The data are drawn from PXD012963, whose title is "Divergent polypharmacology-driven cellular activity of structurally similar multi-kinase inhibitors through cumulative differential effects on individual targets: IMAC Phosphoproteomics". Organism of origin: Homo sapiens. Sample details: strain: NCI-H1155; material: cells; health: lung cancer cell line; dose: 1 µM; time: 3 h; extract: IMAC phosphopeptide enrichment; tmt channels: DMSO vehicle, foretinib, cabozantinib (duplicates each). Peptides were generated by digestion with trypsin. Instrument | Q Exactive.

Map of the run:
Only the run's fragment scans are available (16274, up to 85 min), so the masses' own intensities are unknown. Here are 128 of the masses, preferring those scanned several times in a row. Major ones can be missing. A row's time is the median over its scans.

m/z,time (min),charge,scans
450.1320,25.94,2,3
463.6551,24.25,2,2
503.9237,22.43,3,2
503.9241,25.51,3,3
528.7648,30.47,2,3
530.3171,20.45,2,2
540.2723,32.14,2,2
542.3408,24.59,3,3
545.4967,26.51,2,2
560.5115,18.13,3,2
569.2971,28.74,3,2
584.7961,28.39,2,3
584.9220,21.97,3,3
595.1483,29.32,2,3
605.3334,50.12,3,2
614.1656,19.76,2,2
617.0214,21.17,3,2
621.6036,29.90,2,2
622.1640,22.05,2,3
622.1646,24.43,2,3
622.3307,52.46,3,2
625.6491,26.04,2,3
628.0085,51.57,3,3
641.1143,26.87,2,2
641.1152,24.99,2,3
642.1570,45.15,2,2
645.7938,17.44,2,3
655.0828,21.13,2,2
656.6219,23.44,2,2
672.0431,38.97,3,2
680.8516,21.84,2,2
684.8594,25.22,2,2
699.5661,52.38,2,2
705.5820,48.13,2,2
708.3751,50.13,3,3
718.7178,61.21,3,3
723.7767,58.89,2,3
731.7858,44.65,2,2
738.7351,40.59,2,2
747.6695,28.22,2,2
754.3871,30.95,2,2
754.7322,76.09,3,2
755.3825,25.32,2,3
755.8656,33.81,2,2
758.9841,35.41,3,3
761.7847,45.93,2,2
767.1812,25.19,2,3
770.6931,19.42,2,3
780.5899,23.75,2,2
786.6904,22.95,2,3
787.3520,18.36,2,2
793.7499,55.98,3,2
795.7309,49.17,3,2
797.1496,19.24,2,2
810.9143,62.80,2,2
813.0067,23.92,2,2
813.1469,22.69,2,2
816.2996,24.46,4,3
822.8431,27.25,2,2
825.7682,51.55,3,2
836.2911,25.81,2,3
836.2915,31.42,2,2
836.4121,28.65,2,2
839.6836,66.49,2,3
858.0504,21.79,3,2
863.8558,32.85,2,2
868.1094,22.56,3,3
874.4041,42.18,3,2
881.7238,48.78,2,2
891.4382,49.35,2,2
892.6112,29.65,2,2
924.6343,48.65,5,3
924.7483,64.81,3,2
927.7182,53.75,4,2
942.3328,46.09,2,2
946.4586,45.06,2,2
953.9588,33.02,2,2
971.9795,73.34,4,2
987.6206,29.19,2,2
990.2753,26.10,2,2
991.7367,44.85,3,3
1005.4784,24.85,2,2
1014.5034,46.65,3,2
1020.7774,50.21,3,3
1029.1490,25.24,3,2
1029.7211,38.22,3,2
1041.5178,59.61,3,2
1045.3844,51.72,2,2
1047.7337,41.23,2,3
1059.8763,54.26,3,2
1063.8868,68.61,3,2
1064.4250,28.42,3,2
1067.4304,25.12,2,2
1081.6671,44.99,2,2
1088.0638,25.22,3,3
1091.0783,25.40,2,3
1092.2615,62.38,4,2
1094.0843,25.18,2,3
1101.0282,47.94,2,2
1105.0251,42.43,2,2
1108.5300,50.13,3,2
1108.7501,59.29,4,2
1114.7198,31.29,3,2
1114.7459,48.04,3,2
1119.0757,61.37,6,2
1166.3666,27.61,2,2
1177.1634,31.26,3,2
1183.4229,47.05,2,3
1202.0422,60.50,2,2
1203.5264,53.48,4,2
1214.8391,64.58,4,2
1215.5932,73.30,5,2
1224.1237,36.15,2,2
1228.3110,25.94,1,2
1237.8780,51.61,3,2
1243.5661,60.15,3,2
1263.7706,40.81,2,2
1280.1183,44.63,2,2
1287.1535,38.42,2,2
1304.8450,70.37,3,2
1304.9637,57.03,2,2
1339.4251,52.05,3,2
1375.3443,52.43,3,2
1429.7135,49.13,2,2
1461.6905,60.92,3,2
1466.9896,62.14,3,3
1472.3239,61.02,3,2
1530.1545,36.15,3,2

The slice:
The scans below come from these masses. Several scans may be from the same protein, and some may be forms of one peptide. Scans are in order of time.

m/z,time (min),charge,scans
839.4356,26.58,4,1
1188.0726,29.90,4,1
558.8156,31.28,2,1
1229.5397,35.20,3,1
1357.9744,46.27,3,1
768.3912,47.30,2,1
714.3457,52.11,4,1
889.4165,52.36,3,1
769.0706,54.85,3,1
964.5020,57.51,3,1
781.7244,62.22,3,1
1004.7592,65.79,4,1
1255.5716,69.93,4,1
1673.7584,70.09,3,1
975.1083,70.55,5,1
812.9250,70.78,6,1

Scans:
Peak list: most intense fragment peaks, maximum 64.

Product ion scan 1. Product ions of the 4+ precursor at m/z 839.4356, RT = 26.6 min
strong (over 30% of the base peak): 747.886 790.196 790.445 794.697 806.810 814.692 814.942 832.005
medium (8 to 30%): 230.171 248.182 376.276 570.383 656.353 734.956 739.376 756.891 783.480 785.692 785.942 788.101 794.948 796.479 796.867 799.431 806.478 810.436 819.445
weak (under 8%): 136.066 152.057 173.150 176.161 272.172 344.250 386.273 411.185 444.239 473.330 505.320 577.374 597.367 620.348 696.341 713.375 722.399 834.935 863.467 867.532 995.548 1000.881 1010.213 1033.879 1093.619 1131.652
Marked peaks: y1+ = 376.276; y2+ = 473.330; y3+ = 570.383; y5+ = 796.479; y6++ = 577.374; y9++ = 734.956; y10++ = 783.480; y11++ = 832.005; y17+++ = 819.445; b1+ = 386.273; b4-H2O+ = 597.367; b6-H3PO4+ = 799.431; b10-H3PO4++ = 656.353; b10-H2O++ = 696.341; b11-H3PO4++ = 713.375; internal PPPAFK[+229.1629] = 867.532; cleaved tag = 230.171
Candidates:
#1 [+229.1629]-RAASS[+79.9663]DQLRDNS[+79.9663]PPPAFK[+229.1629]PEPPK[+229.1629] as its M+2 isotope, probability 55%
#2 [+229.1629]-RAAS[+79.9663]SDQLRDNS[+79.9663]PPPAFK[+229.1629]PEPPK[+229.1629] as its M+2 isotope, probability 40%
The doubt is over which residue is modified.

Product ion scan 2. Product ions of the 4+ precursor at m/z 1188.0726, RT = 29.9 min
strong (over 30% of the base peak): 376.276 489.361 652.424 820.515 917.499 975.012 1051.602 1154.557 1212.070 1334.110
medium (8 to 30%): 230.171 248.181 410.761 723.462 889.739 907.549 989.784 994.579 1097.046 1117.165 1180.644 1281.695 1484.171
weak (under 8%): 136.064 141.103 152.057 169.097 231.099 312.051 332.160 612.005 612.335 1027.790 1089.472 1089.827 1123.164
Marked peaks: y1+ = 376.276; y2+ = 489.361; y3+ = 652.424; y4+ = 723.462; y5+ = 820.515; y5++ = 410.761; y6+ = 907.549; y7+ = 994.579; y8+ = 1051.602; y9+ = 1180.644; y10+ = 1281.695; b12++ = 917.499; b12+++ = 612.005; b13++ = 975.012; b15++ = 1097.046; b16++ = 1154.557; b17++ = 1212.070; b19++ = 1334.110; b19+++ = 889.739; b22++ = 1484.171; b22+++ = 989.784; b23+++ = 1027.790; b26+++ = 1123.164; internal PA-CO = 141.103; internal PA = 169.097; internal TE = 231.099; internal PAY = 332.160; cleaved tag = 230.171; b12+++ iso1 = 612.335
Candidates:
#1 [+229.1629]-TRNEFVQK[+229.1629]GEADDEDDDEDGQDNQGTVTEGSSPAYLK[+229.1629] as its M+2 isotope, probability 85%
#2 [+229.1629]-TRNEFVQK[+229.1629]GEADDEDDDEDGQDN[+0.9840]QGTVTEGSSPAYLK[+229.1629] as its M+1 isotope, probability 10%
Either deamidation, or the instrument picked a heavier isotope.

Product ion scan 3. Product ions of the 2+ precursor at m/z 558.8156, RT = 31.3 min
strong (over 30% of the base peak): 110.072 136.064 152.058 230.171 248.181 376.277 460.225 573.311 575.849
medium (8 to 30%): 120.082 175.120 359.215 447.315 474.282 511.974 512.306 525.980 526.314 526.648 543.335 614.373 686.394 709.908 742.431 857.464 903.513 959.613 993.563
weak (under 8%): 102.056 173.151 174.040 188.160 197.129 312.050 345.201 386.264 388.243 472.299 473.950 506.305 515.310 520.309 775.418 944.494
Marked peaks: y1+ = 175.120; b1+ = 359.215; b2+ = 472.299; b3+ = 543.335; b4+ = 614.373; b5+ = 742.431; imm(E) = 102.056; cleaved tag = 230.171
Candidates:
#1 [+229.1629]-ELAAQEAR, probability 90%

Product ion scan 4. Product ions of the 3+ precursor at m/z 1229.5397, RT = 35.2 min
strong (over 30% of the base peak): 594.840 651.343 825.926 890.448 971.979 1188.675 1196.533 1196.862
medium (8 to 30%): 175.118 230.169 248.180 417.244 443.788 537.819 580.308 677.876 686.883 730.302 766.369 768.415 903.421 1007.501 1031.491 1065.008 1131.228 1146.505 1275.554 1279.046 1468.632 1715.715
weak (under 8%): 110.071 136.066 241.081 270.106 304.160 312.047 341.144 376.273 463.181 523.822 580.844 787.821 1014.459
Marked peaks: y1+ = 175.118; y2+ = 304.160; y3+ = 417.244; y4+ = 580.308; y5+ = 651.343; y6+ = 766.369; y7+ = 903.421; y8+ = 1031.491; y9+ = 1146.505; y10+ = 1275.554; b4++ = 443.788; b6++ = 537.819; b7+ = 1188.675; b7++ = 594.840; b9++ = 686.883; b10++ = 768.415; b11++ = 825.926; b12++ = 890.448; b13++ = 971.979; b14++ = 1007.501; b15++ = 1065.008; y8-NH3+ = 1014.459; y12-H3PO4++ = 730.302; y13-H3PO4++ = 787.821; b9-H2O++ = 677.876; parent-H3PO4+++ = 1196.533; internal PSYD = 463.181; imm(H) = 110.071; cleaved tag = 230.169; parent-H3PO4+++ iso1 = 1196.862
Candidates:
#1 [+229.1629]-GLK[+229.1629]EGMNPSYDEYADS[+79.9663]DEDQHDAYLER as its M+1 isotope, probability 99%

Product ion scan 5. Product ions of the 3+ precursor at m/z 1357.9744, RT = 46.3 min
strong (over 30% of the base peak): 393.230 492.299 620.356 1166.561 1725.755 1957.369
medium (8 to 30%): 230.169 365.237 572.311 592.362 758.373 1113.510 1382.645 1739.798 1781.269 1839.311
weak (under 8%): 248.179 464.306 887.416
Marked peaks: y5+ = 572.311; y7+ = 758.373; y8+ = 887.416; y10+ = 1113.510; y13+ = 1382.645; y16+ = 1739.798; b1+ = 393.230; b2+ = 492.299; b3+ = 620.356; b18++ = 1166.561; a1+ = 365.237; a2+ = 464.306; a3+ = 592.362; cleaved tag = 230.169
Candidates:
#1 [+229.1629]-YVQPPEMIGPMRPEQFSDEVEPATPEEGEPATQR as its M+1 isotope, probability 80%
#2 [+229.1629]-YVEPPEMIGPMRPEQFSDEVEPATPEEGEPATQR, probability 10%
More than one peptide fits the precursor and some of the fragments.

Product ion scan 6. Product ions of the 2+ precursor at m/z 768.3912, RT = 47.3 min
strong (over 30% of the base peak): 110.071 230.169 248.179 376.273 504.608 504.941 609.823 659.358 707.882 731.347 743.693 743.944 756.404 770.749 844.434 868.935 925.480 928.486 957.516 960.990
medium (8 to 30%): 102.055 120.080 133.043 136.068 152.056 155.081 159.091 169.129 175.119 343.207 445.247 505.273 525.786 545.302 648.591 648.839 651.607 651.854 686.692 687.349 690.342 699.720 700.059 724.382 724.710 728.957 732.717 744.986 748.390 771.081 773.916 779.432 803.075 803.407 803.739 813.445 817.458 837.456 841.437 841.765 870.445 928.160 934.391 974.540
Marked peaks: -
Candidates: no reliable match

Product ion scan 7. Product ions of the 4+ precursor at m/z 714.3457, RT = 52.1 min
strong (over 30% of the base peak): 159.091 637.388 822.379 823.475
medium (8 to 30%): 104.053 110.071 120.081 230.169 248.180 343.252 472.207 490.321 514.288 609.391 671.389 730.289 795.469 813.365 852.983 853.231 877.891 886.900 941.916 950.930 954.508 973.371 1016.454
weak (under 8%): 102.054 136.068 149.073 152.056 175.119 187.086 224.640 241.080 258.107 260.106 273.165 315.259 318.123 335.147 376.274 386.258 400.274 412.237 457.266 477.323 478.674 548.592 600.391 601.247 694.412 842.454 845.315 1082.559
Marked peaks: y1+ = 175.119; y2+ = 335.147; y3+ = 472.207; y4+ = 601.247; y5+ = 730.289; y6+ = 845.315; y7+ = 973.371; y11++ = 822.379; y11+++ = 548.592; y12++ = 886.900; y13++ = 950.930; y14++ = 1016.454; b1+ = 343.252; b2+ = 490.321; b3+ = 637.388; b4+ = 823.475; b5+ = 954.508; b6+ = 1082.559; y2-NH3+ = 318.123; y7-NH3++ = 478.674; y11-H2O++ = 813.365; y12-H2O++ = 877.891; y13-H2O++ = 941.916; a1+ = 315.259; a3+ = 609.391; a4+ = 795.469; internal QE = 258.107; internal MQ = 260.106; internal PK[+229.1629]TD = 671.389; imm(E) = 102.054; imm(M) = 104.053; imm(H) = 110.071; imm(F) = 120.081; imm(W) = 159.091; cleaved tag = 230.169
Candidates:
#1 [+229.1629]-LFFWMQEPK[+229.1629]TDQDEEHC[+57.0215]R, probability 99%

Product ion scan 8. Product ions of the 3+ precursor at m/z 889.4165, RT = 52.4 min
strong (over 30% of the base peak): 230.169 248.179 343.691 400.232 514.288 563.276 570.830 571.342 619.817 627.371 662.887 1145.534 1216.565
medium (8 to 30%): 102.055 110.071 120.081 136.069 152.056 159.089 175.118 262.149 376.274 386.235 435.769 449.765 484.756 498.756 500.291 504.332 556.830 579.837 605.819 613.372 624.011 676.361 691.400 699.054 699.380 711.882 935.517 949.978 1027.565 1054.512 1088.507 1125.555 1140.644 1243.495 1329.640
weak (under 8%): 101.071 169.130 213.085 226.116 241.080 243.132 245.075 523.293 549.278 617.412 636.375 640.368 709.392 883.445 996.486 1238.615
Marked peaks: y1+ = 175.118; y2+ = 262.149; y12+ = 1243.495; b7++ = 498.756; b8+ = 1125.555; b8++ = 563.276; b9+ = 1238.615; b9++ = 619.817; b10++ = 676.361; b11++ = 711.882; y6-H3PO4+ = 640.368; y11-H3PO4+ = 1088.507; y12-H3PO4+ = 1145.534; y13-H3PO4+ = 1216.565; y14-H3PO4+ = 1329.640; b5-H3PO4++ = 343.691; b6-H3PO4++ = 400.232; b7-H3PO4++ = 449.765; b8-H3PO4+ = 1027.565; b8-H3PO4++ = 514.288; b9-H3PO4+ = 1140.644; b9-H3PO4++ = 570.830; b10-H3PO4++ = 627.371; b11-H3PO4++ = 662.887; b12-H3PO4++ = 691.400; internal EL = 243.132; imm(E) = 102.055; cleaved tag = 230.169
Candidates:
#1 [+229.1629]-SRSGS[+79.9663]IVELIAGGGSSC[+57.0215]S[+79.9663]PVLSR as its M+1 isotope, probability 50%
#2 [+229.1629]-S[+79.9663]RSGSIVELIAGGGSSC[+57.0215]S[+79.9663]PVLSR as its M+1 isotope, probability 25%
#3 [+229.1629]-SRS[+79.9663]GSIVELIAGGGSSC[+57.0215]S[+79.9663]PVLSR as its M+1 isotope, probability 5%
#4 [+229.1629]-SRSGS[+79.9663]IVELIAGGGSS[+79.9663]C[+57.0215]SPVLSR as its M+1 isotope, probability 5%
The doubt is over which residue is modified.

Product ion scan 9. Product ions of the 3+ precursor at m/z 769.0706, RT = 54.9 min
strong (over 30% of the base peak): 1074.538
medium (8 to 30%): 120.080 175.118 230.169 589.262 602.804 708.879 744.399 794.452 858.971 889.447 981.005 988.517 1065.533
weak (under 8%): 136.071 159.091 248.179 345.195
Marked peaks: y1+ = 175.118; y8+ = 889.447; y9+ = 988.517; y12++ = 794.452; y13++ = 858.971; y15++ = 981.005; b1+ = 345.195; b3+ = 589.262; b6++ = 602.804; b8++ = 708.879; b9++ = 744.399; imm(W) = 159.091; cleaved tag = 230.169
Candidates:
#1 [+229.1629]-DEDEEK[+229.1629]LVASLWGAER, probability 99%

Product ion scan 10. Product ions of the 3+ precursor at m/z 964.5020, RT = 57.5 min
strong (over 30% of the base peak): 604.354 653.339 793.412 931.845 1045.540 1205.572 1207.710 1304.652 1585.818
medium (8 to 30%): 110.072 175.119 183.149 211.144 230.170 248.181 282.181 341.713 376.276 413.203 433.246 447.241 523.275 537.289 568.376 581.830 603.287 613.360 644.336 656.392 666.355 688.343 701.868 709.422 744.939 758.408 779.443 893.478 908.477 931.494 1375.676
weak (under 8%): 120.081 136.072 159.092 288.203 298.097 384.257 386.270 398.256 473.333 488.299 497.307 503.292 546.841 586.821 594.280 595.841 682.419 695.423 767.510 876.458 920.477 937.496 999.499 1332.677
Marked peaks: y1+ = 175.119; y2+ = 288.203; y4+ = 503.292; y6+ = 779.443; y7+ = 908.477; y8+ = 1045.540; y8++ = 523.275; y9+ = 1205.572; y9++ = 603.287; y10+ = 1304.652; y11+ = 1375.676; y11++ = 688.343; y13+ = 1585.818; y13++ = 793.412; y17++ = 999.499; b1+ = 386.270; b3+ = 666.355; b5+ = 893.478; b5++ = 447.241; b9++ = 653.339; b10++ = 701.868; b11++ = 758.408; y9-H2O++ = 594.280; b3-H3PO4+ = 568.376; b4-H3PO4+ = 682.419; b4-H3PO4++ = 341.713; b5-NH3+ = 876.458; b5-H3PO4++ = 398.256; b7-H3PO4++ = 497.307; b7-H2O++ = 537.289; b8-H3PO4++ = 546.841; b8-H2O++ = 586.821; b9-H3PO4+ = 1207.710; b9-H3PO4++ = 604.354; b9-H2O++ = 644.336; b11-H3PO4++ = 709.422; b12-H3PO4++ = 744.939; parent-H3PO4+++ = 931.494; internal LP-CO = 183.149; internal LP = 211.144; internal PIA = 282.181; internal C[+57.0215]H = 298.097; internal PTVD = 413.203; imm(H) = 110.072; cleaved tag = 230.170
Candidates:
#1 [+229.1629]-RLS[+79.9663]NLPTVDPIAVC[+57.0215]HELYNTIR as its M+1 isotope, probability 99%

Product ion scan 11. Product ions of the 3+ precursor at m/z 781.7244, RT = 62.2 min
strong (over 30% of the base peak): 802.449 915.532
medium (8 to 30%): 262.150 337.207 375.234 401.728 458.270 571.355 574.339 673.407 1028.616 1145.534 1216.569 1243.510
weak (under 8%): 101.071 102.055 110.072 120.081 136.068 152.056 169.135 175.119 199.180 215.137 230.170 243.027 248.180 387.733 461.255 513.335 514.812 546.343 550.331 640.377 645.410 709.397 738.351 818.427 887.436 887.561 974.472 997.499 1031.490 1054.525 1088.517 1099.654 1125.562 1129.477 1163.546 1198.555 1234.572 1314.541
Marked peaks: y1+ = 175.119; y2+ = 262.150; y3+ = 375.234; y5+ = 571.355; y6+ = 738.351; y10+ = 1129.477; y12+ = 1243.510; y13+ = 1314.541; b3+ = 461.255; b4+ = 574.339; b5+ = 673.407; b6+ = 802.449; b7+ = 915.532; b8+ = 1028.616; b9+ = 1099.654; y6-H3PO4+ = 640.377; y8-H3PO4+ = 887.436; y9-H3PO4+ = 974.472; y10-H3PO4+ = 1031.490; y11-H3PO4+ = 1088.517; y12-H3PO4+ = 1145.534; y13-H3PO4+ = 1216.569; a4+ = 546.343; a5+ = 645.410; imm(E) = 102.055; cleaved tag = 230.170
Candidates:
#1 [+229.1629]-SGSIVELIAGGGSSC[+57.0215]S[+79.9663]PVLSR as its M+1 isotope, probability 98%

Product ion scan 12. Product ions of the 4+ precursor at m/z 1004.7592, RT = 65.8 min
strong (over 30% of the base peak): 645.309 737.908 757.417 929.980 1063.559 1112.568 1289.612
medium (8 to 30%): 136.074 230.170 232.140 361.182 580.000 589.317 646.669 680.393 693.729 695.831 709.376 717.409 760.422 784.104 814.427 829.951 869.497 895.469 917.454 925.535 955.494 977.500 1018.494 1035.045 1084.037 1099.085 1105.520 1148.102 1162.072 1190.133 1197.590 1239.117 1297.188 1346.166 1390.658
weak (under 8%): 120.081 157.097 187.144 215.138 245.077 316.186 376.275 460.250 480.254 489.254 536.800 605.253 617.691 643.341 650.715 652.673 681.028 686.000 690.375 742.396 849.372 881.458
Marked peaks: y2+ = 232.140; y3+ = 361.182; y4+ = 460.250; y7+ = 757.417; y8+ = 917.454; y9+ = 1018.494; y10+ = 1105.520; y12+ = 1289.612; y12++ = 645.309; y13+ = 1390.658; y13++ = 695.831; b10++ = 680.393; b11++ = 737.908; b13++ = 829.951; y6-NH3+ = 643.341; internal TLT = 316.186; cleaved tag = 230.170
Candidates:
#1 [+229.1629]-LSEMSVTLLRDPSM[+15.9949]S[+79.9663]PLGVATLTPSSTC[+57.0215]PSLVEGR as its M+2 isotope, probability 75%
#2 [+229.1629]-LSEMSVTLLRDPSM[+15.9949]SPLGVAT[+79.9663]LTPSSTC[+57.0215]PSLVEGR as its M+2 isotope, probability 10%
The doubt is over which residue is modified.

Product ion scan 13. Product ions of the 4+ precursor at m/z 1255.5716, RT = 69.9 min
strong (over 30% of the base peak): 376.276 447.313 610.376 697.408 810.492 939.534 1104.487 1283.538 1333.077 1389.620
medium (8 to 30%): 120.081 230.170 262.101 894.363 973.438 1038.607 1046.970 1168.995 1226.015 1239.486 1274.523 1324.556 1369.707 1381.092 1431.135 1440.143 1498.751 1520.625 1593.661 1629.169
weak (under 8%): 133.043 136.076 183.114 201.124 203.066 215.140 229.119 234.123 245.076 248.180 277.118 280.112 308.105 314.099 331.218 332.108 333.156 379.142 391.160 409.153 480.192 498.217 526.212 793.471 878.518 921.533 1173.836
Marked peaks: y1+ = 376.276; y2+ = 447.313; y3+ = 610.376; y4+ = 697.408; y5+ = 810.492; y6+ = 939.534; y7+ = 1038.607; y10+ = 1369.707; y11+ = 1498.751; b1+ = 331.218; b5+ = 894.363; b8+ = 1239.486; b12++ = 973.438; b13++ = 1046.970; b14++ = 1104.487; b15++ = 1168.995; b17++ = 1283.538; b18++ = 1333.077; b19++ = 1389.620; b20++ = 1440.143; y5-NH3+ = 793.471; y6-H2O+ = 921.533; b18-NH3++ = 1324.556; b19-NH3++ = 1381.092; b20-H2O++ = 1431.135; internal LS-H2O = 183.114; internal LS = 201.124; internal SD = 203.066; internal IT = 215.140; internal EV = 229.119; internal ED = 245.076; internal FE = 277.118; internal C[+57.0215]F-CO = 280.112; internal C[+57.0215]F = 308.105; internal ESD-H2O = 314.099; internal ESD = 332.108; internal FAN = 333.156; internal C[+57.0215]FA = 379.142; internal NFE = 391.160; internal TC[+57.0215]F = 409.153; internal TC[+57.0215]FA = 480.192; imm(F) = 120.081; imm(C(cam)) = 133.043; imm(Y) = 136.076; cleaved tag = 230.170
Candidates:
#1 [+229.1629]-TC[+57.0215]NC[+57.0215]ETEDYGEK[+229.1629]FDENDVITC[+57.0215]FANFESDEVELSYAK[+229.1629] as its M+3 isotope, probability 80%
#2 [+229.1629]-TC[+57.0215]NC[+57.0215]ETEDYGEK[+229.1629]FDENDVITC[+57.0215]FAN[+0.9840]FESDEVELSYAK[+229.1629] as its M+2 isotope, probability 20%
Either deamidation, or the instrument picked a heavier isotope.

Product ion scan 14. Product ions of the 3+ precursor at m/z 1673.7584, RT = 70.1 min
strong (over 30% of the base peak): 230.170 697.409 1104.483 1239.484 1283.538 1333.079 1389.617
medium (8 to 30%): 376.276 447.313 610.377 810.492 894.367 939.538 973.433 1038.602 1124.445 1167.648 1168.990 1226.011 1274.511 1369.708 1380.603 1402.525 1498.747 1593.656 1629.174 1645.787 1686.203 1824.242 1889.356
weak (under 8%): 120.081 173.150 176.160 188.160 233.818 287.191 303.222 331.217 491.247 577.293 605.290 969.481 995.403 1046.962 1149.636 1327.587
Marked peaks: y1+ = 376.276; y2+ = 447.313; y3+ = 610.377; y4+ = 697.409; y5+ = 810.492; y6+ = 939.538; y7+ = 1038.602; y8+ = 1167.648; y10+ = 1369.708; y11+ = 1498.747; y12+ = 1645.787; b1+ = 331.217; b2+ = 491.247; b3+ = 605.290; b5+ = 894.367; b6+ = 995.403; b7+ = 1124.445; b8+ = 1239.484; b9+ = 1402.525; b12++ = 973.433; b13++ = 1046.962; b14++ = 1104.483; b15++ = 1168.990; b16++ = 1226.011; b17++ = 1283.538; b18++ = 1333.079; b19++ = 1389.617; b24++ = 1686.203; y8-H2O+ = 1149.636; b17-H2O++ = 1274.511; b19-H2O++ = 1380.603; a1+ = 303.222; a3+ = 577.293; imm(F) = 120.081; cleaved tag = 230.170
Candidates:
#1 [+229.1629]-TC[+57.0215]NC[+57.0215]ETEDYGEK[+229.1629]FDENDVITC[+57.0215]FANFESDEVELSYAK[+229.1629] as its M+3 isotope, probability 80%
#2 [+229.1629]-TC[+57.0215]NC[+57.0215]ETEDYGEK[+229.1629]FDENDVITC[+57.0215]FAN[+0.9840]FESDEVELSYAK[+229.1629] as its M+2 isotope, probability 20%
Either deamidation, or the instrument picked a heavier isotope.

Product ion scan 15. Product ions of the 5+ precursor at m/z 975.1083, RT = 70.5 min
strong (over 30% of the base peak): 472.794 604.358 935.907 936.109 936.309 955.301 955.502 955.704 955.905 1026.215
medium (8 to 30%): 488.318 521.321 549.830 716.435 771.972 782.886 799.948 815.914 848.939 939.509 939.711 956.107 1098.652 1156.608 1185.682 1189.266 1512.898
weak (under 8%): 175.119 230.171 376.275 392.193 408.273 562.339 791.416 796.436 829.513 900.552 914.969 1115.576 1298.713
Marked peaks: y1+ = 175.119; y4+ = 488.318; y6+ = 716.435; y7+ = 829.513; y8+ = 900.552; y10+ = 1098.652; y10++ = 549.830; y11+ = 1185.682; y14+ = 1512.898; y29+++ = 1026.215; b3++ = 408.273; b4++ = 472.794; b5++ = 521.321; b7-H3PO4++ = 604.358; b11-H3PO4++ = 848.939; cleaved tag = 230.171
Candidates:
#1 [+229.1629]-VK[+229.1629]EEPPS[+79.9663]PPQS[+79.9663]PRVEEASPGRPSSVDTLLSPTALIDSILR as its M+1 isotope, probability 70%
#2 [+229.1629]-VK[+229.1629]EEPPS[+79.9663]PPQSPRVEEAS[+79.9663]PGRPSSVDTLLSPTALIDSILR as its M+1 isotope, probability 10%
The doubt is over which residue is modified.

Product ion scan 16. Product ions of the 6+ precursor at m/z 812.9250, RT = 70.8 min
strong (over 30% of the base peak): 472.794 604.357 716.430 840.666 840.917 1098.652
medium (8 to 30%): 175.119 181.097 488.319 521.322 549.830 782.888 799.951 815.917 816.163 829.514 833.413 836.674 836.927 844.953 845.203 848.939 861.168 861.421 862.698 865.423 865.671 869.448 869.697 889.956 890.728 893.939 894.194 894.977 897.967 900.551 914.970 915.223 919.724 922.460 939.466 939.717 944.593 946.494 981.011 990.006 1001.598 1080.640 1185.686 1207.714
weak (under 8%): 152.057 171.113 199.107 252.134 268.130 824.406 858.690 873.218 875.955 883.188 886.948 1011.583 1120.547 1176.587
Marked peaks: y1+ = 175.119; y4+ = 488.319; y6+ = 716.430; y7+ = 829.514; y8+ = 900.551; y9+ = 1001.598; y10+ = 1098.652; y10++ = 549.830; y11+ = 1185.686; b4++ = 472.794; b5++ = 521.322; y10-H2O+ = 1080.640; b7-H3PO4+ = 1207.714; b7-H3PO4++ = 604.357; b11-H3PO4++ = 848.939
Candidates:
#1 [+229.1629]-VK[+229.1629]EEPPS[+79.9663]PPQS[+79.9663]PRVEEASPGRPSSVDTLLSPTALIDSILR as its M+2 isotope, probability 60%
#2 [+229.1629]-VK[+229.1629]EEPPS[+79.9663]PPQSPRVEEAS[+79.9663]PGRPSSVDTLLSPTALIDSILR as its M+2 isotope, probability 15%
The doubt is over which residue is modified.

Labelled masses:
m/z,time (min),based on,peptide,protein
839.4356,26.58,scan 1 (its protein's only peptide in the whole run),[+229.1629]-RAASS[+79.9663]DQLRDNS[+79.9663]PPPAFK[+229.1629]PEPPK[+229.1629] as its M+2 isotope (site uncertain),TJP2 (rests on one peptide)
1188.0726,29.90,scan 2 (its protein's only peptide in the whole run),[+229.1629]-TRNEFVQK[+229.1629]GEADDEDDDEDGQDNQGTVTEGSSPAYLK[+229.1629] as its M+2 isotope,PBRM1 (rests on one peptide)
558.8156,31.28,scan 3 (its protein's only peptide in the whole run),[+229.1629]-ELAAQEAR,PDE1A (rests on one peptide)
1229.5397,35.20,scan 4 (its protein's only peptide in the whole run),[+229.1629]-GLK[+229.1629]EGMNPSYDEYADS[+79.9663]DEDQHDAYLER as its M+1 isotope,SSRP1 (rests on one peptide)
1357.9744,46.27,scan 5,[+229.1629]-YVQPPEMIGPMRPEQFSDEVEPATPEEGEPATQR as its M+1 isotope (uncertain),-
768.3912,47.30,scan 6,not assigned,-
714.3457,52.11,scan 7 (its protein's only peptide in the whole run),[+229.1629]-LFFWMQEPK[+229.1629]TDQDEEHC[+57.0215]R,ADRM1 (rests on one peptide)
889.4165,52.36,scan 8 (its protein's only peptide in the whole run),[+229.1629]-SRSGS[+79.9663]IVELIAGGGSSC[+57.0215]S[+79.9663]PVLSR as its M+1 isotope (site uncertain),HTT (rests on one peptide)
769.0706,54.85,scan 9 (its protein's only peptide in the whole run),[+229.1629]-DEDEEK[+229.1629]LVASLWGAER,WAPL (rests on one peptide)
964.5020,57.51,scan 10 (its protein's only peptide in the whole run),[+229.1629]-RLS[+79.9663]NLPTVDPIAVC[+57.0215]HELYNTIR as its M+1 isotope,PBRM1 (rests on one peptide)
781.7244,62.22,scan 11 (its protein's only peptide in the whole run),[+229.1629]-SGSIVELIAGGGSSC[+57.0215]S[+79.9663]PVLSR as its M+1 isotope,HTT (rests on one peptide)
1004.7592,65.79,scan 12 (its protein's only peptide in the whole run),[+229.1629]-LSEMSVTLLRDPSM[+15.9949]S[+79.9663]PLGVATLTPSSTC[+57.0215]PSLVEGR as its M+2 isotope (uncertain),"KIF1A, if the peptide is right (rests on one peptide)"
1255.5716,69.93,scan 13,[+229.1629]-TC[+57.0215]NC[+57.0215]ETEDYGEK[+229.1629]FDENDVITC[+57.0215]FANFESDEVELSYAK[+229.1629] as its M+3 isotope (uncertain),HNRNPU
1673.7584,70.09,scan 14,[+229.1629]-TC[+57.0215]NC[+57.0215]ETEDYGEK[+229.1629]FDENDVITC[+57.0215]FANFESDEVELSYAK[+229.1629] as its M+3 isotope (uncertain),HNRNPU
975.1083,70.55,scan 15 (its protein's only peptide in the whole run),[+229.1629]-VK[+229.1629]EEPPS[+79.9663]PPQS[+79.9663]PRVEEASPGRPSSVDTLLSPTALIDSILR as its M+1 isotope (uncertain),"HSF1, if the peptide is right (rests on one peptide)"
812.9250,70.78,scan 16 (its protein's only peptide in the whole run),[+229.1629]-VK[+229.1629]EEPPS[+79.9663]PPQS[+79.9663]PRVEEASPGRPSSVDTLLSPTALIDSILR as its M+2 isotope (uncertain),"HSF1, if the peptide is right (rests on one peptide)"

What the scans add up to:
- Scans 2 and 10: 2 peptides of Protein polybromo-1 (PBRM1, Q86U86). These scans cover residues 37-58 and 147-183 of its 1689 residues.
- Scans 8 and 11: 2 peptides of Huntingtin (HTT, P42858). These scans cover residues 415-437 of its 3142 residues.